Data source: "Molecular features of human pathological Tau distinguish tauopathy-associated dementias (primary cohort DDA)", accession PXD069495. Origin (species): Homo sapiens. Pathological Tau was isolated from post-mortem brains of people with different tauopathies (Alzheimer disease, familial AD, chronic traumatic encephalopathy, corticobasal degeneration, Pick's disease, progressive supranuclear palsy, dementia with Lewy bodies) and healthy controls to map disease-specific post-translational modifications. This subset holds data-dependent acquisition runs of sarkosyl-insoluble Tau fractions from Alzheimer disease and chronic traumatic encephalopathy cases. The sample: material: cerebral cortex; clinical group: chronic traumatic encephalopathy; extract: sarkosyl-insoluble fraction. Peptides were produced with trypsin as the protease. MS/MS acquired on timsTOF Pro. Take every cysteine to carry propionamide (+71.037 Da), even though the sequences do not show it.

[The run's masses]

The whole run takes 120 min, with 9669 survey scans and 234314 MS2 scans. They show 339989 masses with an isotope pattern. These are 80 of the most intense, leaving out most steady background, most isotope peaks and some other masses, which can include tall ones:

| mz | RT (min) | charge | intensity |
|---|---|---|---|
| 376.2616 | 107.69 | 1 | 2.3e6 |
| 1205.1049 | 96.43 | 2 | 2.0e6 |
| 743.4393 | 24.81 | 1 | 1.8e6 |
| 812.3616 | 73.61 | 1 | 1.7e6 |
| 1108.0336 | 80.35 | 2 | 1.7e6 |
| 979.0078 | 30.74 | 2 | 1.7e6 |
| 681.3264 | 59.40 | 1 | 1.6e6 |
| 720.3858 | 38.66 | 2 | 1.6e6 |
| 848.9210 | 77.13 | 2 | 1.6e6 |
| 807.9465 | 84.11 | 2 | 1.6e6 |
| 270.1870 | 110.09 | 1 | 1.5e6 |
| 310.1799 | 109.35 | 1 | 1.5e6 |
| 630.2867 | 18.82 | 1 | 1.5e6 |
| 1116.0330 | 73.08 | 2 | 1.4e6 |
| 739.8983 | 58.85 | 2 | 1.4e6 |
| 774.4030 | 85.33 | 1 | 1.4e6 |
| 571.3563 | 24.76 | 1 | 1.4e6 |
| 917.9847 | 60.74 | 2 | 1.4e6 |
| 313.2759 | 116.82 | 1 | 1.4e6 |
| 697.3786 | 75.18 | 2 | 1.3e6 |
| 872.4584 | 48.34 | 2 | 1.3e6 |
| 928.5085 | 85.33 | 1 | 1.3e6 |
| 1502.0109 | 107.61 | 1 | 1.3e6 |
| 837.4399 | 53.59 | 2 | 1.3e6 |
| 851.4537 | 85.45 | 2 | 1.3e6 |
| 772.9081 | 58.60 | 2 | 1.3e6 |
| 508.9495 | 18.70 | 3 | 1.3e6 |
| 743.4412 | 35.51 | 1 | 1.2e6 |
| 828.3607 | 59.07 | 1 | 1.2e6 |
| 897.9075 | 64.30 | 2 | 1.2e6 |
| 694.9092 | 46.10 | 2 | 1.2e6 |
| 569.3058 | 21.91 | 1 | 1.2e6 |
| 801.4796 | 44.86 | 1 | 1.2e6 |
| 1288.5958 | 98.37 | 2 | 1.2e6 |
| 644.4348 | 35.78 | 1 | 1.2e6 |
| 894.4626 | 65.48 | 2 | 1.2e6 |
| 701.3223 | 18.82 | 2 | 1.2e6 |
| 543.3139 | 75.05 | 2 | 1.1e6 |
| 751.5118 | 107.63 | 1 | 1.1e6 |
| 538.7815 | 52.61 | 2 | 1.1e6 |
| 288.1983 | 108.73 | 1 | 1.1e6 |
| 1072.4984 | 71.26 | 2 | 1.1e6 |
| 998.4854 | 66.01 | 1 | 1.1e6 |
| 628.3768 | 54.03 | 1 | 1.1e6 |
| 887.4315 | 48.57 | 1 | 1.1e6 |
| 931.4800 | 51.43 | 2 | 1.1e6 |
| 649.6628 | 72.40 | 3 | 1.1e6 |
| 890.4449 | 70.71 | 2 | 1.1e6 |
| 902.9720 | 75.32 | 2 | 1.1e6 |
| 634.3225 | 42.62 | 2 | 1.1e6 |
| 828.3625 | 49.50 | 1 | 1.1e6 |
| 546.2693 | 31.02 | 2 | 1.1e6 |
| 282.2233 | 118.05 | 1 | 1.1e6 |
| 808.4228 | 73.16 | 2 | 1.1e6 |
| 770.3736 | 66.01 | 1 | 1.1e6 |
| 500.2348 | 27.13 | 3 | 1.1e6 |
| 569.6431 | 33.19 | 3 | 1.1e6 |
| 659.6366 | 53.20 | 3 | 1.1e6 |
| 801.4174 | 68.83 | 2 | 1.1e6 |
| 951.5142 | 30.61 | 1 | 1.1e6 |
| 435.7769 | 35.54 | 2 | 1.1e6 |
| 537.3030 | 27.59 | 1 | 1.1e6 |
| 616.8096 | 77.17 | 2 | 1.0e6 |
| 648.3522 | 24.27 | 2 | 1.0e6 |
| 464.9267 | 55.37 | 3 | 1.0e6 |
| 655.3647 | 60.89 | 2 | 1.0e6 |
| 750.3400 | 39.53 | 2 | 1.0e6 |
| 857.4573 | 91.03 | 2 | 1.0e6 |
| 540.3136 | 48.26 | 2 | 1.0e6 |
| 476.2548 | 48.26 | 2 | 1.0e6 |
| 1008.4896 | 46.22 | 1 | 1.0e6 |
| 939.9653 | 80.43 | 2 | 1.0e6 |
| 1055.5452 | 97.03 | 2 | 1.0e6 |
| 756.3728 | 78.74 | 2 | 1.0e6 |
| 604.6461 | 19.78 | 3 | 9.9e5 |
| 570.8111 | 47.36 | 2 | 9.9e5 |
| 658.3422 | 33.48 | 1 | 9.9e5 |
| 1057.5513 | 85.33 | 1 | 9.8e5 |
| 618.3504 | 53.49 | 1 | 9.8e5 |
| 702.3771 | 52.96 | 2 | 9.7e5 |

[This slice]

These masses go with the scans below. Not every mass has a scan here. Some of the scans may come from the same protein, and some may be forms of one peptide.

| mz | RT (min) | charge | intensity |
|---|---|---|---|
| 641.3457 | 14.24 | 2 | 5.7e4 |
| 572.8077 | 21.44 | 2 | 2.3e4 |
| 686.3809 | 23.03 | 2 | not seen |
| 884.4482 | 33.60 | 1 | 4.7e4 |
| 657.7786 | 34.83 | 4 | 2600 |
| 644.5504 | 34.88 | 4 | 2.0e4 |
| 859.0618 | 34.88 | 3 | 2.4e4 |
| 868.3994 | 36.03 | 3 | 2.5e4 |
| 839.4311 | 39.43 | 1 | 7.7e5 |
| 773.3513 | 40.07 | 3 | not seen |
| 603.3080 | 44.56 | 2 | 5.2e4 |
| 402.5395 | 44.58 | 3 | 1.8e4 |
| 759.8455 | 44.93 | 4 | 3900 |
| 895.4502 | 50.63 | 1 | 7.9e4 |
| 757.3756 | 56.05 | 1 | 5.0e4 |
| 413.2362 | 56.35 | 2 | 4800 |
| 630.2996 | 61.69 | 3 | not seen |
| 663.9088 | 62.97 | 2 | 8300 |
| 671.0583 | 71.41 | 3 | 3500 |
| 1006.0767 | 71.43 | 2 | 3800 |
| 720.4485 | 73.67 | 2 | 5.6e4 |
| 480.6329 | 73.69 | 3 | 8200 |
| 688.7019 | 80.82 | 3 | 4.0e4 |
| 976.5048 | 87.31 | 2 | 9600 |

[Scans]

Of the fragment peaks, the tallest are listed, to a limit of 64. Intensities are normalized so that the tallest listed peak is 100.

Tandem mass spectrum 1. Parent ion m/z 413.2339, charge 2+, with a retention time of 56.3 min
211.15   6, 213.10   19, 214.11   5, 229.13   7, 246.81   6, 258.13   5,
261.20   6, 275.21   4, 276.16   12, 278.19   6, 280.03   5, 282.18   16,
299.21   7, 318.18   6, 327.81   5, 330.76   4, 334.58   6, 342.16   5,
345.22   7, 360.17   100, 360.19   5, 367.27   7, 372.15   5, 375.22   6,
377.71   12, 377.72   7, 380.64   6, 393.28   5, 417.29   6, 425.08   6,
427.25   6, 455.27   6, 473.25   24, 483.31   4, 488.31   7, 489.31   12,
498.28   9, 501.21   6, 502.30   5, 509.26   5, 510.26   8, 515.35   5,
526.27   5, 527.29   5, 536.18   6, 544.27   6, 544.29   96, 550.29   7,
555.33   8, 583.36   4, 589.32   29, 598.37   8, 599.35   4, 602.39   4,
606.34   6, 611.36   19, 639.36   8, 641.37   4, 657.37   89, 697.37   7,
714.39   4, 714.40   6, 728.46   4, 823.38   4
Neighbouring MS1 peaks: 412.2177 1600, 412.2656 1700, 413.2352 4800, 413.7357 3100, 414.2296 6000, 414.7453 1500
First choice: APLALFGH
How sure: 99%
Source protein: Microtubule-associated protein 2 (MAP2, P11137)
Peaks accounted for:
211.15   6 int. PL, 213.10   19 y2, 214.11   5 unknown, 229.13   7 unknown, 246.81   6 unknown, 258.13   5 unknown,
261.20   6 unknown, 275.21   4 unknown, 276.16   12 unknown, 278.19   6 unknown, 280.03   5 unknown, 282.18   16 b3,
299.21   7 unknown, 318.18   6 int. LFG, 327.81   5 unknown, 330.76   4 unknown, 334.58   6 unknown, 342.16   5 y3-H2O,
345.22   7 unknown, 360.17   100 y3, 360.19   5 unknown, 367.27   7 unknown, 372.15   5 unknown, 375.22   6 unknown,
377.71   12 y7(2+), 377.72   7 unknown, 380.64   6 unknown, 393.28   5 unknown, 417.29   6 unknown, 425.08   6 unknown,
427.25   6 unknown, 455.27   6 unknown, 473.25   24 y4, 483.31   4 unknown, 488.31   7 unknown, 489.31   12 unknown,
498.28   9 unknown, 501.21   6 unknown, 502.30   5 unknown, 509.26   5 unknown, 510.26   8 unknown, 515.35   5 unknown,
526.27   5 unknown, 527.29   5 unknown, 536.18   6 unknown, 544.27   6 unknown, 544.29   96 y5, 550.29   7 unknown,
555.33   8 unknown, 583.36   4 unknown, 589.32   29 unknown, 598.37   8 unknown, 599.35   4 unknown, 602.39   4 unknown,
606.34   6 unknown, 611.36   19 unknown, 639.36   8 unknown, 641.37   4 unknown, 657.37   89 y6, 697.37   7 unknown,
714.39   4 unknown, 714.40   6 unknown, 728.46   4 unknown, 823.38   4 unknown

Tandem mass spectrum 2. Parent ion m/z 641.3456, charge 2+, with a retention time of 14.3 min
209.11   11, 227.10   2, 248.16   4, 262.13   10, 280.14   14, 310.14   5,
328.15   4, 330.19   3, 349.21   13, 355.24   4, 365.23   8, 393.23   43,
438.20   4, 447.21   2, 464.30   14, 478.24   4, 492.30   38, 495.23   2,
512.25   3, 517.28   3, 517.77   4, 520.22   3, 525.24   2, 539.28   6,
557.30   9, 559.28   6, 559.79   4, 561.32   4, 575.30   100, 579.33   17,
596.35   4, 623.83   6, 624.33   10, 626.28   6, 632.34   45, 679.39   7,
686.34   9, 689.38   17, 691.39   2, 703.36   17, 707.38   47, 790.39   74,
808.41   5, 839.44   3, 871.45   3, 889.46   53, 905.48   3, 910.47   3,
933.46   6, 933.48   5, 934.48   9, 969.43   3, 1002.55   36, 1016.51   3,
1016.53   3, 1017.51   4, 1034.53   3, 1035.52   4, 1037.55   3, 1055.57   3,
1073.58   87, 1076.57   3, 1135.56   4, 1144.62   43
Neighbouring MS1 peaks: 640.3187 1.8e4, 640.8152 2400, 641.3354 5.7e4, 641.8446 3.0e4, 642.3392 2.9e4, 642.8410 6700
First choice: HAALVSQPETTK
How sure: 99%
Source protein: Microtubule-associated protein 2 (MAP2, P11137)
Peaks accounted for:
209.11   11 b2, 227.10   2 int. PE, 248.16   4 y2, 262.13   10 b3-H2O, 280.14   14 b3, 310.14   5 int. PET-H2O,
328.15   4 int. PET, 330.19   3 unknown, 349.21   13 y3, 355.24   4 unknown, 365.23   8 a4, 393.23   43 b4,
438.20   4 unknown, 447.21   2 unknown, 464.30   14 a5, 478.24   4 y4, 492.30   38 b5, 495.23   2 unknown,
512.25   3 unknown, 517.28   3 unknown, 517.77   4 b10(2+), 520.22   3 unknown, 525.24   2 unknown, 539.28   6 unknown,
557.30   9 y5-H2O, 559.28   6 b11-H2O(2+), 559.79   4 unknown, 561.32   4 b6-H2O, 575.30   100 y5, 579.33   17 b6,
596.35   4 unknown, 623.83   6 unknown, 624.33   10 unknown, 626.28   6 unknown, 632.34   45 precursor-H2O(2+), 679.39   7 a7,
686.34   9 y6-NH3, 689.38   17 b7-H2O, 691.39   2 unknown, 703.36   17 y6, 707.38   47 b7, 790.39   74 y7,
808.41   5 unknown, 839.44   3 unknown, 871.45   3 y8-H2O, 889.46   53 y8, 905.48   3 unknown, 910.47   3 unknown,
933.46   6 unknown, 933.48   5 b9, 934.48   9 unknown, 969.43   3 unknown, 1002.55   36 y9, 1016.51   3 b10-H2O,
1016.53   3 unknown, 1017.51   4 b10-NH3, 1034.53   3 b10, 1035.52   4 unknown, 1037.55   3 unknown, 1055.57   3 y10-H2O,
1073.58   87 y10, 1076.57   3 unknown, 1135.56   4 b11, 1144.62   43 y11

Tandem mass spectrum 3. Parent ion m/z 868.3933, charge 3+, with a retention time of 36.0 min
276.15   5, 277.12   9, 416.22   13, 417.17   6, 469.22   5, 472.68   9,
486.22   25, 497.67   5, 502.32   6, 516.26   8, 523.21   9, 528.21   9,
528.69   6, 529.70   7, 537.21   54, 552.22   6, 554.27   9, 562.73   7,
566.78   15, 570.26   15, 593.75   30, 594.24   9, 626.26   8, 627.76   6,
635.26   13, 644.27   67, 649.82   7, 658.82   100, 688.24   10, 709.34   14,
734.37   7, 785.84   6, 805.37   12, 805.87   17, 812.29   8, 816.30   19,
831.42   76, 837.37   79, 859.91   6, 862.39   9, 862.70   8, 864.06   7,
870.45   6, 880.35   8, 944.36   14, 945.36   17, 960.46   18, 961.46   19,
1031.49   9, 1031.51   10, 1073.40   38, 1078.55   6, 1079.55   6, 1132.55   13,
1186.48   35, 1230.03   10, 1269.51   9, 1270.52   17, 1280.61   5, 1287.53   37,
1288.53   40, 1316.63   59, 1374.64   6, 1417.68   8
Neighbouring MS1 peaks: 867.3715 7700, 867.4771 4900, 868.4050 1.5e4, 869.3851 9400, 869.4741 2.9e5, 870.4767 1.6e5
First choice: [Formyl]-MEFHDQQELTPSTAEPSDQKEK
How sure: 25%
Could also be: anything else (prob. 75%)
Source protein: Microtubule-associated protein 2 (MAP2, P11137), if the peptide is right
Peaks accounted for:
276.15   5 y2, 277.12   9 int. EF, 416.22   13 y7(2+), 417.17   6 unknown, 469.22   5 unknown, 472.68   9 b7(2+),
486.22   25 int. PSTAE, 497.67   5 unknown, 502.32   6 unknown, 516.26   8 y9(2+), 523.21   9 unknown, 528.21   9 unknown,
528.69   6 b8-NH3(2+), 529.70   7 unknown, 537.21   54 b8(2+), 552.22   6 unknown, 554.27   9 unknown, 562.73   7 unknown,
566.78   15 y10(2+), 570.26   15 unknown, 593.75   30 b9(2+), 594.24   9 unknown, 626.26   8 unknown, 627.76   6 unknown,
635.26   13 b10-H2O(2+), 644.27   67 b10(2+), 649.82   7 y12-H2O(2+), 658.82   100 y12(2+), 688.24   10 b5, 709.34   14 y13(2+),
734.37   7 y6, 785.84   6 unknown, 805.37   12 unknown, 805.87   17 unknown, 812.29   8 unknown, 816.30   19 b6,
831.42   76 y7, 837.37   79 unknown, 859.91   6 unknown, 862.39   9 precursor-H2O(3+), 862.70   8 precursor-NH3(3+), 864.06   7 unknown,
870.45   6 unknown, 880.35   8 unknown, 944.36   14 b7, 945.36   17 b7 isotope, 960.46   18 y8, 961.46   19 y8 isotope,
1031.49   9 unknown, 1031.51   10 y9, 1073.40   38 b8, 1078.55   6 unknown, 1079.55   6 unknown, 1132.55   13 y10,
1186.48   35 b9, 1230.03   10 unknown, 1269.51   9 b10-H2O, 1270.52   17 b10-NH3, 1280.61   5 unknown, 1287.53   37 b10,
1288.53   40 b10 isotope, 1316.63   59 y12, 1374.64   6 unknown, 1417.68   8 y13

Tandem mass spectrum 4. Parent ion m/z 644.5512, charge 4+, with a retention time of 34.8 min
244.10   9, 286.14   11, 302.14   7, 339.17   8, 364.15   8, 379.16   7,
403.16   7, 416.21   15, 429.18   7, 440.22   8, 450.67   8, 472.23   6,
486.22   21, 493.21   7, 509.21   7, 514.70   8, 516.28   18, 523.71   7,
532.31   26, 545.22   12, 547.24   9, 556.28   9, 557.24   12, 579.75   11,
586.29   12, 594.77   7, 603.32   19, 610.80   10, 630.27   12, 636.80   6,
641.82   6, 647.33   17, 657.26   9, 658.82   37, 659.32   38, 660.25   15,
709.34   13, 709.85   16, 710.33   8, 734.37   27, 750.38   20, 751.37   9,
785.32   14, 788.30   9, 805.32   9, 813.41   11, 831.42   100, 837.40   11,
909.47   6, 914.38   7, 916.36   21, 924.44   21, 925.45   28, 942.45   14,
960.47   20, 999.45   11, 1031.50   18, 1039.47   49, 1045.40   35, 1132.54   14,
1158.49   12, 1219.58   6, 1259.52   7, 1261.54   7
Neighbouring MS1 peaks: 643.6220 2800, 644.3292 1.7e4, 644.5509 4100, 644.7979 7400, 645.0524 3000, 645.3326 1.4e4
First choice: MEFHDQQELTPSTAEPSDQKEK
How sure: 99%
Source protein: Microtubule-associated protein 2 (MAP2, P11137)
Peaks accounted for:
244.10   9 unknown, 286.14   11 int. TPS, 302.14   7 unknown, 339.17   8 unknown, 364.15   8 unknown, 379.16   7 unknown,
403.16   7 unknown, 416.21   15 y7(2+), 429.18   7 unknown, 440.22   8 unknown, 450.67   8 unknown, 472.23   6 unknown,
486.22   21 int. PSTAE, 493.21   7 unknown, 509.21   7 int. HDQQ, 514.70   8 b8-NH3(2+), 516.28   18 unknown, 523.71   7 unknown,
532.31   26 y4, 545.22   12 b4, 547.24   9 unknown, 556.28   9 int. PSDQK, 557.24   12 unknown, 579.75   11 b9(2+),
586.29   12 unknown, 594.77   7 unknown, 603.32   19 unknown, 610.80   10 unknown, 630.27   12 b10(2+), 636.80   6 unknown,
641.82   6 unknown, 647.33   17 y5, 657.26   9 unknown, 658.82   37 y12(2+), 659.32   38 y12(2+) isotope, 660.25   15 b5,
709.34   13 y13(2+), 709.85   16 y13(2+) isotope, 710.33   8 unknown, 734.37   27 y6, 750.38   20 unknown, 751.37   9 unknown,
785.32   14 unknown, 788.30   9 b6, 805.32   9 unknown, 813.41   11 y7-H2O, 831.42   100 y7, 837.40   11 unknown,
909.47   6 unknown, 914.38   7 unknown, 916.36   21 b7, 924.44   21 unknown, 925.45   28 unknown, 942.45   14 y8-H2O,
960.47   20 y8, 999.45   11 unknown, 1031.50   18 y9, 1039.47   49 unknown, 1045.40   35 b8, 1132.54   14 y10,
1158.49   12 b9, 1219.58   6 y11, 1259.52   7 b10, 1261.54   7 unknown

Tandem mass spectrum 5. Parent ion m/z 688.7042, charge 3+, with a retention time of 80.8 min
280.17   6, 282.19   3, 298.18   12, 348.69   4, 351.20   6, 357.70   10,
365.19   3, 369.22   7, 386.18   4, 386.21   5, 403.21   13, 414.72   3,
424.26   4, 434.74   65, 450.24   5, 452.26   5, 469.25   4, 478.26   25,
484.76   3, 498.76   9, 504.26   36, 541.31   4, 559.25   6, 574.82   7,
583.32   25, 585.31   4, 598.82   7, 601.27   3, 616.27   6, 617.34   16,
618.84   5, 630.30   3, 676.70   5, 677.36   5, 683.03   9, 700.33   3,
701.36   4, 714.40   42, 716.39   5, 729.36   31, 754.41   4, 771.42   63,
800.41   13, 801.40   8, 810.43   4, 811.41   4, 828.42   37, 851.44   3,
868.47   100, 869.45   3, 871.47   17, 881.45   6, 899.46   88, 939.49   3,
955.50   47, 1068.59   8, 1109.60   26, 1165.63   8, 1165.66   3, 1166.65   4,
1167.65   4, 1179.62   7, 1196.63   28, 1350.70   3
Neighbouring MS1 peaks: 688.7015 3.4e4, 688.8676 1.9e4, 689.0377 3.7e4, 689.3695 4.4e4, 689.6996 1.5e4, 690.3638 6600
First choice: KDEWGLVAPISPGPLTPMR
How sure: 99%
Source protein: Microtubule-associated protein 2 (MAP2, P11137)
Peaks accounted for:
280.17   6 int. PIS-H2O, 282.19   3 unknown, 298.18   12 int. PIS, 348.69   4 y6-H2O(2+), 351.20   6 unknown, 357.70   10 y6(2+),
365.19   3 b6(2+), 369.22   7 int. APIS, 386.18   4 y3-NH3, 386.21   5 y7(2+), 403.21   13 y3, 414.72   3 b7(2+),
424.26   4 unknown, 434.74   65 y8(2+), 450.24   5 b8(2+), 452.26   5 unknown, 469.25   4 y9-H2O(2+), 478.26   25 y9(2+),
484.76   3 unknown, 498.76   9 b9(2+), 504.26   36 y4, 541.31   4 unknown, 559.25   6 b4, 574.82   7 unknown,
583.32   25 y11(2+), 585.31   4 unknown, 598.82   7 b11(2+), 601.27   3 unknown, 616.27   6 b5, 617.34   16 y5,
618.84   5 y12(2+), 630.30   3 unknown, 676.70   5 unknown, 677.36   5 unknown, 683.03   9 precursor-NH3(3+), 700.33   3 unknown,
701.36   4 a6, 714.40   42 y6, 716.39   5 unknown, 729.36   31 b6, 754.41   4 unknown, 771.42   63 y7,
800.41   13 unknown, 801.40   8 unknown, 810.43   4 unknown, 811.41   4 unknown, 828.42   37 b7, 851.44   3 y8-NH3,
868.47   100 y8, 869.45   3 unknown, 871.47   17 b17-NH3(2+), 881.45   6 b8-H2O, 899.46   88 b8, 939.49   3 unknown,
955.50   47 y9, 1068.59   8 y10, 1109.60   26 b10, 1165.63   8 y11, 1165.66   3 unknown, 1166.65   4 unknown,
1167.65   4 unknown, 1179.62   7 unknown, 1196.63   28 b11, 1350.70   3 b13

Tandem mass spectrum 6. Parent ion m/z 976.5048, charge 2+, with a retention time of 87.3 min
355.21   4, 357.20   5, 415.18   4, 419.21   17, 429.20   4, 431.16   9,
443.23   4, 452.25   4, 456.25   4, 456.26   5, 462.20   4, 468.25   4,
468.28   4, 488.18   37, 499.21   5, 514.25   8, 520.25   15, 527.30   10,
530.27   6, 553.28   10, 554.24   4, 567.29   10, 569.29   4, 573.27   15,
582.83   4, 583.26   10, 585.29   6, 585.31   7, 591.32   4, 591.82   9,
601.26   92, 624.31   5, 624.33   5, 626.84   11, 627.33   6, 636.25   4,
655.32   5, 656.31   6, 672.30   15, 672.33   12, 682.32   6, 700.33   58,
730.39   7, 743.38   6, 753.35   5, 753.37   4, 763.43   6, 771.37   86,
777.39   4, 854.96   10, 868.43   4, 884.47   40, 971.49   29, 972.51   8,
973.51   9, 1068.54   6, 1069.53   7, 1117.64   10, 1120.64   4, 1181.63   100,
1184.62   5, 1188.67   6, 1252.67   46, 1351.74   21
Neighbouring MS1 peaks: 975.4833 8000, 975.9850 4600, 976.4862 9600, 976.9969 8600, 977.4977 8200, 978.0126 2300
First choice: DEWGLVAPISPGPLTPM[Oxidation]R
How sure: 99%
Source protein: Microtubule-associated protein 2 (MAP2, P11137)
Peaks accounted for:
355.21   4 y3-CH4SO, 357.20   5 int. WGL, 415.18   4 unknown, 419.21   17 y3, 429.20   4 unknown, 431.16   9 b3,
443.23   4 unknown, 452.25   4 int. PISPG, 456.25   4 unknown, 456.26   5 int. WGLV, 462.20   4 unknown, 468.25   4 unknown,
468.28   4 unknown, 488.18   37 b4, 499.21   5 unknown, 514.25   8 unknown, 520.25   15 y4, 527.30   10 unknown,
530.27   6 unknown, 553.28   10 unknown, 554.24   4 unknown, 567.29   10 unknown, 569.29   4 unknown, 573.27   15 a5,
582.83   4 unknown, 583.26   10 unknown, 585.29   6 unknown, 585.31   7 unknown, 591.32   4 y11(2+), 591.82   9 unknown,
601.26   92 b5, 624.31   5 unknown, 624.33   5 unknown, 626.84   11 y12(2+), 627.33   6 unknown, 636.25   4 unknown,
655.32   5 unknown, 656.31   6 unknown, 672.30   15 unknown, 672.33   12 a6, 682.32   6 b6-H2O, 700.33   58 b6,
730.39   7 y6, 743.38   6 a7, 753.35   5 unknown, 753.37   4 unknown, 763.43   6 unknown, 771.37   86 b7,
777.39   4 unknown, 854.96   10 unknown, 868.43   4 unknown, 884.47   40 y8, 971.49   29 y9, 972.51   8 unknown,
973.51   9 unknown, 1068.54   6 b10, 1069.53   7 unknown, 1117.64   10 y11-CH4SO, 1120.64   4 unknown, 1181.63   100 y11,
1184.62   5 unknown, 1188.67   6 y12-CH4SO, 1252.67   46 y12, 1351.74   21 y13

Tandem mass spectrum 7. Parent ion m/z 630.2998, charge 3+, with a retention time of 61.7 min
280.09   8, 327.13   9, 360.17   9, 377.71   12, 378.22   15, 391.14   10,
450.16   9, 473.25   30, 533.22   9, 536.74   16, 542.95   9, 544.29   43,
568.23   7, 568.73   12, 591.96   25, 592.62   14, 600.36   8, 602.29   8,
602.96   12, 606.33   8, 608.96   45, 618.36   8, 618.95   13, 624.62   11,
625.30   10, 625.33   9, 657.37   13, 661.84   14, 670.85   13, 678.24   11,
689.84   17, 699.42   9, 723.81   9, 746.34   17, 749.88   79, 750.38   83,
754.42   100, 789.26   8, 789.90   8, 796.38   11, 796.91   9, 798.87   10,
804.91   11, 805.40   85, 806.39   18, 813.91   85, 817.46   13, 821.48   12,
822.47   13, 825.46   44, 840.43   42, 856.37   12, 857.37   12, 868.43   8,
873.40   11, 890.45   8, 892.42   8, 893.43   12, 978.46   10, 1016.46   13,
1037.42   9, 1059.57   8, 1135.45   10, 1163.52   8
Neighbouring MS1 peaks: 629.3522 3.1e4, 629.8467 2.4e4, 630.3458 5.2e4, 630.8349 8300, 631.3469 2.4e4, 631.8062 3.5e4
Against scan 1, this peptide measures about 1063.42 Da heavier. Shared peaks include that scan's y3, y4, y5, y6 and y7(2+).
First choice: DM[Oxidation]QGTEEEKAPLALFGH
How sure: 99%
Source protein: Microtubule-associated protein 2 (MAP2, P11137)
Peaks accounted for:
280.09   8 unknown, 327.13   9 b3-CH4SO, 360.17   9 y3, 377.71   12 y7(2+), 378.22   15 unknown, 391.14   10 b3,
450.16   9 unknown, 473.25   30 y4, 533.22   9 unknown, 536.74   16 unknown, 542.95   9 unknown, 544.29   43 y5,
568.23   7 b10(2+), 568.73   12 unknown, 591.96   25 y16(3+), 592.62   14 unknown, 600.36   8 unknown, 602.29   8 unknown,
602.96   12 unknown, 606.33   8 y11(2+), 608.96   45 precursor-CH4SO(3+), 618.36   8 unknown, 618.95   13 unknown, 624.62   11 precursor-NH3(3+),
625.30   10 unknown, 625.33   9 unknown, 657.37   13 y6, 661.84   14 y12-H2O(2+), 670.85   13 y12(2+), 678.24   11 b6,
689.84   17 unknown, 699.42   9 unknown, 723.81   9 unknown, 746.34   17 unknown, 749.88   79 y14(2+), 750.38   83 y14(2+) isotope,
754.42   100 y7, 789.26   8 b7-H2O, 789.90   8 unknown, 796.38   11 unknown, 796.91   9 unknown, 798.87   10 unknown,
804.91   11 y15-H2O(2+), 805.40   85 y15-NH3(2+), 806.39   18 unknown, 813.91   85 y15(2+), 817.46   13 unknown, 821.48   12 unknown,
822.47   13 unknown, 825.46   44 y8, 840.43   42 unknown, 856.37   12 unknown, 857.37   12 unknown, 868.43   8 unknown,
873.40   11 unknown, 890.45   8 unknown, 892.42   8 unknown, 893.43   12 unknown, 978.46   10 unknown, 1016.46   13 unknown,
1037.42   9 unknown, 1059.57   8 unknown, 1135.45   10 b10, 1163.52   8 unknown

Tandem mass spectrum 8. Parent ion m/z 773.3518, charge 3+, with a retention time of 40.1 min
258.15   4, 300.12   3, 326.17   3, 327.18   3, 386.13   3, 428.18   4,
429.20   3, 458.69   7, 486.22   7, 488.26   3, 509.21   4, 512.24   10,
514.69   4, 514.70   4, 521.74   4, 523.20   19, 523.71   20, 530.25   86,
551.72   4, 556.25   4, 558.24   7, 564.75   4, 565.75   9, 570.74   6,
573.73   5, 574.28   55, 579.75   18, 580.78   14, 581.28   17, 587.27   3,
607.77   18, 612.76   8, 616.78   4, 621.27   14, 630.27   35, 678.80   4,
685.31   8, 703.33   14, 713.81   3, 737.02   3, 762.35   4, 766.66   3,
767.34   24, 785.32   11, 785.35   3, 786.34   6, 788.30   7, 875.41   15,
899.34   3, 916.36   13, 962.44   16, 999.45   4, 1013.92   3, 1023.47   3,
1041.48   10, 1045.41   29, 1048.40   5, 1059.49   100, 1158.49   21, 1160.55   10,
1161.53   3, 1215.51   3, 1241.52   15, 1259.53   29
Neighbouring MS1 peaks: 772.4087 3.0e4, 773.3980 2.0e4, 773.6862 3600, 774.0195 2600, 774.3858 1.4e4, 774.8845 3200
Compared with scan 4, this peptide measures about 257.14 Da lighter. Shared peaks include that scan's b6, b7, b8, b9, b9(2+), b10 and b10(2+). Moved by the same mass, divided by the ion's charge: scan 4's y7 to 574.28 (y5 here), y8 to 703.33 (y6 here), y10 to 875.41 (y8 here), y11 to 962.44 (y9 here), y12(2+) to 530.25 (y10(2+) here).
First choice: MEFHDQQELTPSTAEPSDQK
How sure: 90%
Source protein: Microtubule-associated protein 2 (MAP2, P11137)
Peaks accounted for:
258.15   4 unknown, 300.12   3 int. PSD, 326.17   3 unknown, 327.18   3 unknown, 386.13   3 unknown, 428.18   4 unknown,
429.20   3 y8-H2O(2+), 458.69   7 b7(2+), 486.22   7 int. PSTAE, 488.26   3 unknown, 509.21   4 int. HDQQ, 512.24   10 unknown,
514.69   4 b8-NH3(2+), 514.70   4 unknown, 521.74   4 y10-NH3(2+), 523.20   19 b8(2+), 523.71   20 b8(2+) isotope, 530.25   86 y10(2+),
551.72   4 unknown, 556.25   4 unknown, 558.24   7 unknown, 564.75   4 unknown, 565.75   9 unknown, 570.74   6 b9-H2O(2+),
573.73   5 unknown, 574.28   55 y5, 579.75   18 b9(2+), 580.78   14 y11(2+), 581.28   17 y11(2+) isotope, 587.27   3 unknown,
607.77   18 unknown, 612.76   8 unknown, 616.78   4 unknown, 621.27   14 b10-H2O(2+), 630.27   35 b10(2+), 678.80   4 b11(2+),
685.31   8 y6-H2O, 703.33   14 y6, 713.81   3 unknown, 737.02   3 unknown, 762.35   4 unknown, 766.66   3 unknown,
767.34   24 precursor-H2O(3+), 785.32   11 unknown, 785.35   3 unknown, 786.34   6 unknown, 788.30   7 b6, 875.41   15 y8,
899.34   3 b7-NH3, 916.36   13 b7, 962.44   16 y9, 999.45   4 unknown, 1013.92   3 b18-NH3(2+), 1023.47   3 unknown,
1041.48   10 y10-H2O, 1045.41   29 b8, 1048.40   5 unknown, 1059.49   100 y10, 1158.49   21 b9, 1160.55   10 y11,
1161.53   3 unknown, 1215.51   3 unknown, 1241.52   15 b10-H2O, 1259.53   29 b10

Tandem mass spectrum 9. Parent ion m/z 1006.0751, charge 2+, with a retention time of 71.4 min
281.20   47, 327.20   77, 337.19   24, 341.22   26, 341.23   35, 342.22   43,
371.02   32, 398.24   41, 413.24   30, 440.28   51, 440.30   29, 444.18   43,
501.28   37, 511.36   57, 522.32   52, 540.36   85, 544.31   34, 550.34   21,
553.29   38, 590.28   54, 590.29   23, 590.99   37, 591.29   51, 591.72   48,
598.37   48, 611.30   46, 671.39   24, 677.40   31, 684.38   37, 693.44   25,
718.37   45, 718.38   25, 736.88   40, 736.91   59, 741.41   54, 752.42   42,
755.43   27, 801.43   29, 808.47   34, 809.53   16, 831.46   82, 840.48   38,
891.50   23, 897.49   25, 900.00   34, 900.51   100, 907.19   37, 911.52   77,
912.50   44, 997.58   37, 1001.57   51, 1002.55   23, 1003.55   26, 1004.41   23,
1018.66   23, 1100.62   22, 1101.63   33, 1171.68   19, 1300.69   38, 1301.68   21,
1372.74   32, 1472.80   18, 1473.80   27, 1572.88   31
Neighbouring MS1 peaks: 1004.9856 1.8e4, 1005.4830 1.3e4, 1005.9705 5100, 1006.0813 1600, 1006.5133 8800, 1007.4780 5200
First choice: IVQVVTAEAVAVLKGEQEK
How sure: 99%
Source protein: Microtubule-associated protein 2 (MAP2, P11137)
Peaks accounted for:
281.20   47 unknown, 327.20   77 int. VQV, 337.19   24 unknown, 341.22   26 b3, 341.23   35 unknown, 342.22   43 unknown,
371.02   32 unknown, 398.24   41 unknown, 413.24   30 unknown, 440.28   51 b4, 440.30   29 unknown, 444.18   43 unknown,
501.28   37 y9(2+), 511.36   57 unknown, 522.32   52 unknown, 540.36   85 unknown, 544.31   34 unknown, 550.34   21 unknown,
553.29   38 unknown, 590.28   54 y5, 590.29   23 unknown, 590.99   37 unknown, 591.29   51 unknown, 591.72   48 unknown,
598.37   48 unknown, 611.30   46 unknown, 671.39   24 unknown, 677.40   31 unknown, 684.38   37 unknown, 693.44   25 b7-H2O,
718.37   45 y6, 718.38   25 unknown, 736.88   40 unknown, 736.91   59 y14(2+), 741.41   54 unknown, 752.42   42 unknown,
755.43   27 unknown, 801.43   29 unknown, 808.47   34 unknown, 809.53   16 unknown, 831.46   82 y7, 840.48   38 b8,
891.50   23 y17-NH3(2+), 897.49   25 unknown, 900.00   34 y17(2+), 900.51   100 unknown, 907.19   37 unknown, 911.52   77 b9,
912.50   44 y8-H2O, 997.58   37 unknown, 1001.57   51 y9, 1002.55   23 unknown, 1003.55   26 unknown, 1004.41   23 unknown,
1018.66   23 unknown, 1100.62   22 y10, 1101.63   33 unknown, 1171.68   19 y11, 1300.69   38 y12, 1301.68   21 unknown,
1372.74   32 unknown, 1472.80   18 y14, 1473.80   27 y14 isotope, 1572.88   31 unknown

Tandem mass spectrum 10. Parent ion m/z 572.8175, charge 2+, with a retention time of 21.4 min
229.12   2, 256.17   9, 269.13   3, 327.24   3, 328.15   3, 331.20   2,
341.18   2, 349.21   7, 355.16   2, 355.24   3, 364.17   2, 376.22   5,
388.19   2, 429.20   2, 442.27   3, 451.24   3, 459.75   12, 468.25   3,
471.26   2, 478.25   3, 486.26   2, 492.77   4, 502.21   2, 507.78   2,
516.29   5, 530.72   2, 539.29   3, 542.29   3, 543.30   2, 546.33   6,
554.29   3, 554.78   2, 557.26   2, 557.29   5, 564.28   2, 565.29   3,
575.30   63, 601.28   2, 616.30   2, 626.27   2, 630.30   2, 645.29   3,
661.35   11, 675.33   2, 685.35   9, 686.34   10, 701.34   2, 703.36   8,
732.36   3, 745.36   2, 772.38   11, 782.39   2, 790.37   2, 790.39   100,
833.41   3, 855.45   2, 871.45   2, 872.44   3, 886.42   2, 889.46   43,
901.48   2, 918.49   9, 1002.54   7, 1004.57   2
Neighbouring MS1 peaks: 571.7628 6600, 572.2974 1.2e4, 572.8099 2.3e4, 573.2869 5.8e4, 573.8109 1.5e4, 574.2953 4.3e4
Compared with scan 2, this peptide measures about 137.06 Da lighter. Shared peaks include scan 2's y3, y4, y5, y6, y7, y8 and y9. Shifted by that mass: scan 2's b4 to 256.17 (b3 here), b5 to 355.24 (b4 here), b6 to 442.27 (b5 here).
First choice: AALVSQPETTK
How sure: 99%
Source protein: Microtubule-associated protein 2 (MAP2, P11137)
Peaks accounted for:
229.12   2 unknown, 256.17   9 b3, 269.13   3 unknown, 327.24   3 a4, 328.15   3 int. PET, 331.20   2 y3-H2O,
341.18   2 unknown, 349.21   7 y3, 355.16   2 int. QPE, 355.24   3 b4, 364.17   2 unknown, 376.22   5 unknown,
388.19   2 unknown, 429.20   2 int. PETT, 442.27   3 b5, 451.24   3 unknown, 459.75   12 unknown, 468.25   3 unknown,
471.26   2 unknown, 478.25   3 y4, 486.26   2 unknown, 492.77   4 y9-H2O(2+), 502.21   2 unknown, 507.78   2 unknown,
516.29   5 unknown, 530.72   2 unknown, 539.29   3 unknown, 542.29   3 unknown, 543.30   2 unknown, 546.33   6 unknown,
554.29   3 unknown, 554.78   2 unknown, 557.26   2 unknown, 557.29   5 y5-H2O, 564.28   2 unknown, 565.29   3 unknown,
575.30   63 y5, 601.28   2 unknown, 616.30   2 unknown, 626.27   2 unknown, 630.30   2 unknown, 645.29   3 unknown,
661.35   11 unknown, 675.33   2 unknown, 685.35   9 y6-H2O, 686.34   10 y6-NH3, 701.34   2 unknown, 703.36   8 y6,
732.36   3 unknown, 745.36   2 unknown, 772.38   11 y7-H2O, 782.39   2 unknown, 790.37   2 unknown, 790.39   100 y7,
833.41   3 unknown, 855.45   2 unknown, 871.45   2 y8-H2O, 872.44   3 y8-NH3, 886.42   2 unknown, 889.46   43 y8,
901.48   2 unknown, 918.49   9 unknown, 1002.54   7 y9, 1004.57   2 unknown

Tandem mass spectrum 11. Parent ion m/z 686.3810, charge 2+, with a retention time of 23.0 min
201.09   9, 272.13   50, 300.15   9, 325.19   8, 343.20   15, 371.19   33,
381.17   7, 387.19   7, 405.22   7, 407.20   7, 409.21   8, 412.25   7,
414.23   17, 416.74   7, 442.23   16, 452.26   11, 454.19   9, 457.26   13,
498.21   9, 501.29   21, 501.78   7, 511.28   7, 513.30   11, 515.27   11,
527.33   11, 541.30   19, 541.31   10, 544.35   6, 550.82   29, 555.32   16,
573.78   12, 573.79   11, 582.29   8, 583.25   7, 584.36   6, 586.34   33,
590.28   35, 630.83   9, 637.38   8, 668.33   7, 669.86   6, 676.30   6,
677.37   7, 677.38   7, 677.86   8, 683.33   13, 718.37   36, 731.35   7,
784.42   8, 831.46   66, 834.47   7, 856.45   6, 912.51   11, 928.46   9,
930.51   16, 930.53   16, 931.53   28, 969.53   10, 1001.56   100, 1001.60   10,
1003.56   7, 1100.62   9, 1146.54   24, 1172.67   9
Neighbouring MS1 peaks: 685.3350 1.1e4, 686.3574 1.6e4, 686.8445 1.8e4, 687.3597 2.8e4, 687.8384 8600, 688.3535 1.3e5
Relative to scan 9, this peptide measures about 639.39 Da lighter. The peaks in common include that scan's y5, y6, y7, y9 and y10. Moved by the same mass: that scan's b8 to 201.09 (b2 here), b9 to 272.13 (b3 here).
First choice: AEAVAVLKGEQEK
How sure: 99%
Source protein: Microtubule-associated protein 2 (MAP2, P11137)
Peaks accounted for:
201.09   9 b2, 272.13   50 b3, 300.15   9 int. EAV, 325.19   8 unknown, 343.20   15 a4, 371.19   33 b4,
381.17   7 unknown, 387.19   7 y3-NH3, 405.22   7 unknown, 407.20   7 unknown, 409.21   8 unknown, 412.25   7 unknown,
414.23   17 a5, 416.74   7 unknown, 442.23   16 b5, 452.26   11 unknown, 454.19   9 unknown, 457.26   13 y8-NH3(2+),
498.21   9 unknown, 501.29   21 y9(2+), 501.78   7 unknown, 511.28   7 unknown, 513.30   11 a6, 515.27   11 unknown,
527.33   11 unknown, 541.30   19 b6, 541.31   10 unknown, 544.35   6 unknown, 550.82   29 y10(2+), 555.32   16 unknown,
573.78   12 unknown, 573.79   11 unknown, 582.29   8 unknown, 583.25   7 unknown, 584.36   6 unknown, 586.34   33 y11(2+),
590.28   35 y5, 630.83   9 unknown, 637.38   8 unknown, 668.33   7 unknown, 669.86   6 unknown, 676.30   6 unknown,
677.37   7 unknown, 677.38   7 precursor-H2O(2+), 677.86   8 precursor-NH3(2+), 683.33   13 unknown, 718.37   36 y6, 731.35   7 unknown,
784.42   8 unknown, 831.46   66 y7, 834.47   7 unknown, 856.45   6 unknown, 912.51   11 y8-H2O, 928.46   9 unknown,
930.51   16 unknown, 930.53   16 y8, 931.53   28 unknown, 969.53   10 unknown, 1001.56   100 y9, 1001.60   10 unknown,
1003.56   7 unknown, 1100.62   9 y10, 1146.54   24 unknown, 1172.67   9 unknown

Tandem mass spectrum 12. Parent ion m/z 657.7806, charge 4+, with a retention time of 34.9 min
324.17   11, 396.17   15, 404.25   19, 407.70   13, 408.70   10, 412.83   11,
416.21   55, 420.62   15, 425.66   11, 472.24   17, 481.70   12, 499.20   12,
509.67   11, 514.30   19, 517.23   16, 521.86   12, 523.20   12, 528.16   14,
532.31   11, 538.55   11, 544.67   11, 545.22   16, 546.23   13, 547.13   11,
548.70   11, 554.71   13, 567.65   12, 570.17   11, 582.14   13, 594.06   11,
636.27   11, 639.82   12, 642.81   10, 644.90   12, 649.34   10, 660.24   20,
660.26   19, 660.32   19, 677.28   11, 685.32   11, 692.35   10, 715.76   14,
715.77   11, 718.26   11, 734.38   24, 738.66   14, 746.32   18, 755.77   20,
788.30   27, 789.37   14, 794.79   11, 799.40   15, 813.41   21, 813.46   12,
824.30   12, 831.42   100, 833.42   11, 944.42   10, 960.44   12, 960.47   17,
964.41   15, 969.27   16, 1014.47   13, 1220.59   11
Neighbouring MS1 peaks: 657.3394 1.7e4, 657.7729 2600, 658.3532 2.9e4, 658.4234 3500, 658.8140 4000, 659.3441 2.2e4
First choice: MEFHDQQELTPSTAEPSDQKEK with an iron(III) ion in place of three protons (+52.911 Da) (unlocalised)
How sure: 40%
Could also be: anything else (prob. 60%)
Source protein: Microtubule-associated protein 2 (MAP2, P11137), if the peptide is right
Peaks accounted for:
324.17   11 y5(2+), 396.17   15 unknown, 404.25   19 y3, 407.70   13 y7-NH3(2+), 408.70   10 unknown, 412.83   11 unknown,
416.21   55 y7(2+), 420.62   15 unknown, 425.66   11 unknown, 472.24   17 unknown, 481.70   12 unknown, 499.20   12 unknown,
509.67   11 unknown, 514.30   19 y4-H2O, 517.23   16 a4, 521.86   12 unknown, 523.20   12 unknown, 528.16   14 unknown,
532.31   11 y4, 538.55   11 unknown, 544.67   11 unknown, 545.22   16 b4, 546.23   13 unknown, 547.13   11 unknown,
548.70   11 unknown, 554.71   13 unknown, 567.65   12 unknown, 570.17   11 unknown, 582.14   13 unknown, 594.06   11 unknown,
636.27   11 unknown, 639.82   12 unknown, 642.81   10 unknown, 644.90   12 unknown, 649.34   10 unknown, 660.24   20 b5,
660.26   19 unknown, 660.32   19 unknown, 677.28   11 unknown, 685.32   11 int. PSDQKE, 692.35   10 unknown, 715.76   14 unknown,
715.77   11 unknown, 718.26   11 unknown, 734.38   24 y6, 738.66   14 unknown, 746.32   18 unknown, 755.77   20 unknown,
788.30   27 b6, 789.37   14 unknown, 794.79   11 unknown, 799.40   15 unknown, 813.41   21 y7-H2O, 813.46   12 unknown,
824.30   12 unknown, 831.42   100 y7, 833.42   11 unknown, 944.42   10 unknown, 960.44   12 unknown, 960.47   17 y8,
964.41   15 unknown, 969.27   16 unknown, 1014.47   13 y9-NH3, 1220.59   11 unknown

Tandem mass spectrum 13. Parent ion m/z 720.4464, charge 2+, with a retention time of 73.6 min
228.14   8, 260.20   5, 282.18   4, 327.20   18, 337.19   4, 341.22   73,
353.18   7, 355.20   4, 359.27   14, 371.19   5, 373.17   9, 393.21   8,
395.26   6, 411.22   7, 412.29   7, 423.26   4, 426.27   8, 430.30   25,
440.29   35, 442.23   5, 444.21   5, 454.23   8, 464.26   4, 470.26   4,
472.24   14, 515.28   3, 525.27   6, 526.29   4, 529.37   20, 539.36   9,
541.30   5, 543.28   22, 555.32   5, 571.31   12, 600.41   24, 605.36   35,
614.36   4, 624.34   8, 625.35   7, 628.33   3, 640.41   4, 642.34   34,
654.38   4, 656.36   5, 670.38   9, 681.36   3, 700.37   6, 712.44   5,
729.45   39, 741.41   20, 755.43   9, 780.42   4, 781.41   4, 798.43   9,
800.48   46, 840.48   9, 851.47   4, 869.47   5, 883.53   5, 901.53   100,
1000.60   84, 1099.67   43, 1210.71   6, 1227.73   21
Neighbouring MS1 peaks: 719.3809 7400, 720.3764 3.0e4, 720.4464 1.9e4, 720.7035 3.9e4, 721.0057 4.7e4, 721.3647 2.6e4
Compared with scan 9, this peptide measures about 571.26 Da lighter. Shared peaks include scan 9's b3, b4 and b8. Shifted by that mass: scan 9's y7 to 260.20 (y2 here), y9 to 430.30 (y4 here), y10 to 529.37 (y5 here), y11 to 600.41 (y6 here), y12 to 729.45 (y7 here).
First choice: IVQVVTAEAVAVLK
How sure: 99%
Source protein: Microtubule-associated protein 2 (MAP2, P11137)
Peaks accounted for:
228.14   8 int. VQ, 260.20   5 y2, 282.18   4 unknown, 327.20   18 int. VQV, 337.19   4 unknown, 341.22   73 b3,
353.18   7 unknown, 355.20   4 unknown, 359.27   14 y3, 371.19   5 int. AEAV, 373.17   9 int. TAEA, 393.21   8 unknown,
395.26   6 unknown, 411.22   7 unknown, 412.29   7 y4-H2O, 423.26   4 b4-NH3, 426.27   8 int. VQVV, 430.30   25 y4,
440.29   35 b4, 442.23   5 unknown, 444.21   5 unknown, 454.23   8 unknown, 464.26   4 unknown, 470.26   4 unknown,
472.24   14 unknown, 515.28   3 unknown, 525.27   6 unknown, 526.29   4 unknown, 529.37   20 y5, 539.36   9 b5,
541.30   5 unknown, 543.28   22 unknown, 555.32   5 unknown, 571.31   12 unknown, 600.41   24 y6, 605.36   35 y12-H2O(2+),
614.36   4 y12(2+), 624.34   8 unknown, 625.35   7 unknown, 628.33   3 unknown, 640.41   4 b6, 642.34   34 unknown,
654.38   4 unknown, 656.36   5 unknown, 670.38   9 unknown, 681.36   3 unknown, 700.37   6 unknown, 712.44   5 unknown,
729.45   39 y7, 741.41   20 unknown, 755.43   9 unknown, 780.42   4 unknown, 781.41   4 unknown, 798.43   9 unknown,
800.48   46 y8, 840.48   9 b8, 851.47   4 unknown, 869.47   5 unknown, 883.53   5 y9-H2O, 901.53   100 y9,
1000.60   84 y10, 1099.67   43 y11, 1210.71   6 y12-NH3, 1227.73   21 y12

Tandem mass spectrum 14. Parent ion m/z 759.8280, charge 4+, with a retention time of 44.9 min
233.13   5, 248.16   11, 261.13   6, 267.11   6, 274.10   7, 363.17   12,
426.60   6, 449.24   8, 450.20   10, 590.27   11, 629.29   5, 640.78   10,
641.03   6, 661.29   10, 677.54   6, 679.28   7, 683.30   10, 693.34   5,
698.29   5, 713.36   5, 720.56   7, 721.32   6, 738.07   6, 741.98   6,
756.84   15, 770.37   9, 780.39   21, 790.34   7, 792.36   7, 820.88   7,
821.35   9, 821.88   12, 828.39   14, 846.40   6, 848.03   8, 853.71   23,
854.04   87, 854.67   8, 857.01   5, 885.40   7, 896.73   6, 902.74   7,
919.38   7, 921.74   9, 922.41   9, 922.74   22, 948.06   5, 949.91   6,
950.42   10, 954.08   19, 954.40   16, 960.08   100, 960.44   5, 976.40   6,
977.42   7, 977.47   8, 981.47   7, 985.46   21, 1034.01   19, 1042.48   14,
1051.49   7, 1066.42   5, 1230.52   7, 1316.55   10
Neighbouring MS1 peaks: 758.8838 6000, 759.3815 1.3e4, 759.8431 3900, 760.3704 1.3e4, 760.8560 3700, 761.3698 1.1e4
First choice: SAN[Deamidated]GFPYREDEEGAFGEHGSQGTYSNTK
How sure: 85%
Could also be: SANGFPYREDEEGAFGEHGSQGTYSNTK picked at isotope +1 (prob. 5%)
Source protein: Microtubule-associated protein 2 (MAP2, P11137)
Peaks accounted for (first sequence):
233.13   5 unknown, 248.16   11 y2, 261.13   6 unknown, 267.11   6 unknown, 274.10   7 b3, 363.17   12 unknown,
426.60   6 unknown, 449.24   8 y4, 450.20   10 int. QGTY, 590.27   11 y11(2+), 629.29   5 unknown, 640.78   10 unknown,
641.03   6 unknown, 661.29   10 int. PYRED, 677.54   6 unknown, 679.28   7 unknown, 683.30   10 y13(2+), 693.34   5 unknown,
698.29   5 unknown, 713.36   5 y6, 720.56   7 unknown, 721.32   6 unknown, 738.07   6 y27(4+), 741.98   6 unknown,
756.84   15 y14(2+), 770.37   9 y7, 780.39   21 unknown, 790.34   7 int. PYREDE, 792.36   7 y15(2+), 820.88   7 y16(2+),
821.35   9 y22(3+), 821.88   12 unknown, 828.39   14 unknown, 846.40   6 unknown, 848.03   8 unknown, 853.71   23 y23(3+),
854.04   87 unknown, 854.67   8 unknown, 857.01   5 unknown, 885.40   7 y17(2+), 896.73   6 unknown, 902.74   7 y24(3+),
919.38   7 unknown, 921.74   9 y25(3+), 922.41   9 unknown, 922.74   22 unknown, 948.06   5 unknown, 949.91   6 y18(2+),
950.42   10 y18(2+) isotope, 954.08   19 unknown, 954.40   16 unknown, 960.08   100 y26(3+), 960.44   5 unknown, 976.40   6 unknown,
977.42   7 unknown, 977.47   8 unknown, 981.47   7 unknown, 985.46   21 y9, 1034.01   19 unknown, 1042.48   14 y10,
1051.49   7 unknown, 1066.42   5 unknown, 1230.52   7 unknown, 1316.55   10 unknown

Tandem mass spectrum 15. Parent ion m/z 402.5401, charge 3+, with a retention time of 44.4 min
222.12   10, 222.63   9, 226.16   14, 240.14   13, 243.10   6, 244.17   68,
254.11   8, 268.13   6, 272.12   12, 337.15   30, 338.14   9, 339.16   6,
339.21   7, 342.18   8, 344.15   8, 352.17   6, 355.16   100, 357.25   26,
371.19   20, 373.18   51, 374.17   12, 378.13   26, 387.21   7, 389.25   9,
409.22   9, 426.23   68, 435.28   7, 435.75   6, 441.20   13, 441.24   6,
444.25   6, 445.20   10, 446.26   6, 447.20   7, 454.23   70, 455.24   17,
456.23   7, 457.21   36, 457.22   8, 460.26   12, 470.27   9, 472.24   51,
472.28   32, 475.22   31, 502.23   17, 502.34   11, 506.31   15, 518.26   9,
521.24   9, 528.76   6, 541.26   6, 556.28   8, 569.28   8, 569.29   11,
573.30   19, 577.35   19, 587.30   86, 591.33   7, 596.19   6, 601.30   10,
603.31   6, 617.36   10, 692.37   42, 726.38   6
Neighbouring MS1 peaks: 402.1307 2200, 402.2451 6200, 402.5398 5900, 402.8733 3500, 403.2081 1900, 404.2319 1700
First choice: EKDVFDDIPK
How sure: 99%
Source protein: Microtubule-associated protein 2 (MAP2, P11137)
Peaks accounted for:
222.12   10 unknown, 222.63   9 unknown, 226.16   14 y2-H2O, 240.14   13 b2-H2O, 243.10   6 unknown, 244.17   68 y2,
254.11   8 unknown, 268.13   6 unknown, 272.12   12 unknown, 337.15   30 unknown, 338.14   9 unknown, 339.16   6 unknown,
339.21   7 unknown, 342.18   8 unknown, 344.15   8 int. DDI, 352.17   6 unknown, 355.16   100 b3-H2O, 357.25   26 y3,
371.19   20 unknown, 373.18   51 b3, 374.17   12 unknown, 378.13   26 int. FDD, 387.21   7 unknown, 389.25   9 unknown,
409.22   9 unknown, 426.23   68 unknown, 435.28   7 unknown, 435.75   6 unknown, 441.20   13 int. DDIP, 441.24   6 unknown,
444.25   6 unknown, 445.20   10 unknown, 446.26   6 unknown, 447.20   7 unknown, 454.23   70 b4-H2O, 455.24   17 y4-NH3,
456.23   7 unknown, 457.21   36 unknown, 457.22   8 unknown, 460.26   12 unknown, 470.27   9 unknown, 472.24   51 b4,
472.28   32 y4, 475.22   31 unknown, 502.23   17 unknown, 502.34   11 unknown, 506.31   15 unknown, 518.26   9 unknown,
521.24   9 b9-H2O(2+), 528.76   6 unknown, 541.26   6 unknown, 556.28   8 unknown, 569.28   8 unknown, 569.29   11 y5-H2O,
573.30   19 unknown, 577.35   19 unknown, 587.30   86 y5, 591.33   7 unknown, 596.19   6 unknown, 601.30   10 b5-H2O,
603.31   6 unknown, 617.36   10 unknown, 692.37   42 unknown, 726.38   6 unknown

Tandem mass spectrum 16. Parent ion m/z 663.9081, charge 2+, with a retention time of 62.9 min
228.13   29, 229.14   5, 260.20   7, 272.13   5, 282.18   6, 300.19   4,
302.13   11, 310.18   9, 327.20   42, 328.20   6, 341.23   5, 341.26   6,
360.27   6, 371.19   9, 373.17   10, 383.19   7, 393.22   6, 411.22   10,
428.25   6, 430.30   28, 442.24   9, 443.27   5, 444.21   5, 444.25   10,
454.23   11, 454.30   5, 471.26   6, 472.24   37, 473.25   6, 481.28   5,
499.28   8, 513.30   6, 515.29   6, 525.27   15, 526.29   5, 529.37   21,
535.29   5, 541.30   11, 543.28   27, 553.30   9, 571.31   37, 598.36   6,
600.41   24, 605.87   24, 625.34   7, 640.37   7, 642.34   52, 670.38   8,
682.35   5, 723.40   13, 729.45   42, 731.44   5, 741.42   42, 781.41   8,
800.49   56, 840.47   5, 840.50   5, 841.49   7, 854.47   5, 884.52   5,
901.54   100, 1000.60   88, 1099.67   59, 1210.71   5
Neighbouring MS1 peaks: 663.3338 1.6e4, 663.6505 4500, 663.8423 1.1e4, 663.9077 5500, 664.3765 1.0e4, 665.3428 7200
Compared with scan 13, the neutral mass is about 113.08 Da lighter. Shared peaks include that scan's y4, y5, y6, y7, y8, y9, y10 and y11. Moved by the same mass: that scan's b4 to 327.20 (b3 here).
First choice: VQVVTAEAVAVLK
How sure: 99%
Source protein: Microtubule-associated protein 2 (MAP2, P11137)
Peaks accounted for:
228.13   29 b2, 229.14   5 unknown, 260.20   7 y2, 272.13   5 int. AEA, 282.18   6 int. VVT-H2O, 300.19   4 int. VVT,
302.13   11 int. TAE, 310.18   9 b3-NH3, 327.20   42 b3, 328.20   6 unknown, 341.23   5 unknown, 341.26   6 y3-H2O,
360.27   6 unknown, 371.19   9 int. AEAV, 373.17   10 int. TAEA, 383.19   7 unknown, 393.22   6 unknown, 411.22   10 unknown,
428.25   6 int. QVVT, 430.30   28 y4, 442.24   9 unknown, 443.27   5 unknown, 444.21   5 unknown, 444.25   10 unknown,
454.23   11 unknown, 454.30   5 unknown, 471.26   6 unknown, 472.24   37 unknown, 473.25   6 unknown, 481.28   5 unknown,
499.28   8 unknown, 513.30   6 unknown, 515.29   6 unknown, 525.27   15 unknown, 526.29   5 unknown, 529.37   21 y5,
535.29   5 unknown, 541.30   11 unknown, 543.28   27 unknown, 553.30   9 unknown, 571.31   37 unknown, 598.36   6 b6,
600.41   24 y6, 605.87   24 unknown, 625.34   7 unknown, 640.37   7 unknown, 642.34   52 unknown, 670.38   8 unknown,
682.35   5 unknown, 723.40   13 unknown, 729.45   42 y7, 731.44   5 unknown, 741.42   42 unknown, 781.41   8 b8-NH3,
800.49   56 y8, 840.47   5 unknown, 840.50   5 unknown, 841.49   7 unknown, 854.47   5 unknown, 884.52   5 y9-NH3,
901.54   100 y9, 1000.60   88 y10, 1099.67   59 y11, 1210.71   5 y12-NH3

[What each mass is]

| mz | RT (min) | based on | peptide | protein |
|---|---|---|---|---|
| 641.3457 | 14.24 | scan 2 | HAALVSQPETTK | MAP2 |
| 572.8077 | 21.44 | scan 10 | AALVSQPETTK | MAP2 |
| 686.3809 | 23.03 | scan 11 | AEAVAVLKGEQEK | MAP2 |
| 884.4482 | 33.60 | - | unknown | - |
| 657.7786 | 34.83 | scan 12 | MEFHDQQELTPSTAEPSDQKEK with an iron(III) ion in place of three protons (+52.911 Da); the site is not settled (only a guess) | MAP2, if the peptide is right |
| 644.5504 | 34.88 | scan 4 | MEFHDQQELTPSTAEPSDQKEK | MAP2 |
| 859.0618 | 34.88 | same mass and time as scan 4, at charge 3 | MEFHDQQELTPSTAEPSDQKEK | MAP2 |
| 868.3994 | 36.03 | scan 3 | [Formyl]-MEFHDQQELTPSTAEPSDQKEK (only a guess) | MAP2, if the peptide is right |
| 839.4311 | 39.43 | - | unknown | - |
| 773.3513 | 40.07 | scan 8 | MEFHDQQELTPSTAEPSDQK | MAP2 |
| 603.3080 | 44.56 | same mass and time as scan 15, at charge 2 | EKDVFDDIPK | MAP2 |
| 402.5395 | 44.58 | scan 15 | EKDVFDDIPK | MAP2 |
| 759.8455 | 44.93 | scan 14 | SAN[Deamidated]GFPYREDEEGAFGEHGSQGTYSNTK | MAP2 |
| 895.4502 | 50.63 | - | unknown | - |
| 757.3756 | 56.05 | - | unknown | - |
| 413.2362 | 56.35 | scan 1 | APLALFGH | MAP2 |
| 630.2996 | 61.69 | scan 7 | DM[Oxidation]QGTEEEKAPLALFGH | MAP2 |
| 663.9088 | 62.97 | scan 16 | VQVVTAEAVAVLK | MAP2 |
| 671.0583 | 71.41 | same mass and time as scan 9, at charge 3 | IVQVVTAEAVAVLKGEQEK | MAP2 |
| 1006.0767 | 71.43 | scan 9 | IVQVVTAEAVAVLKGEQEK | MAP2 |
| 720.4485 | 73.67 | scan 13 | IVQVVTAEAVAVLK | MAP2 |
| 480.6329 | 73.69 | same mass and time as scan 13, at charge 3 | IVQVVTAEAVAVLK | MAP2 |
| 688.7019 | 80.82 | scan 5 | KDEWGLVAPISPGPLTPMR | MAP2 |
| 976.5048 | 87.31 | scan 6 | DEWGLVAPISPGPLTPM[Oxidation]R | MAP2 |

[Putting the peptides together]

- Scans 1, 2, 4, 5, 6, 7, 8, 9, 10, 11, 13, 14, 15 and 16: 14 peptides of Microtubule-associated protein 2 (MAP2, P11137). These scans cover residues 44-71, 94-112, 159-180, 194-205, 212-228 and 275-303 of its 1827 residues. Scans 3 and 12 may belong here too.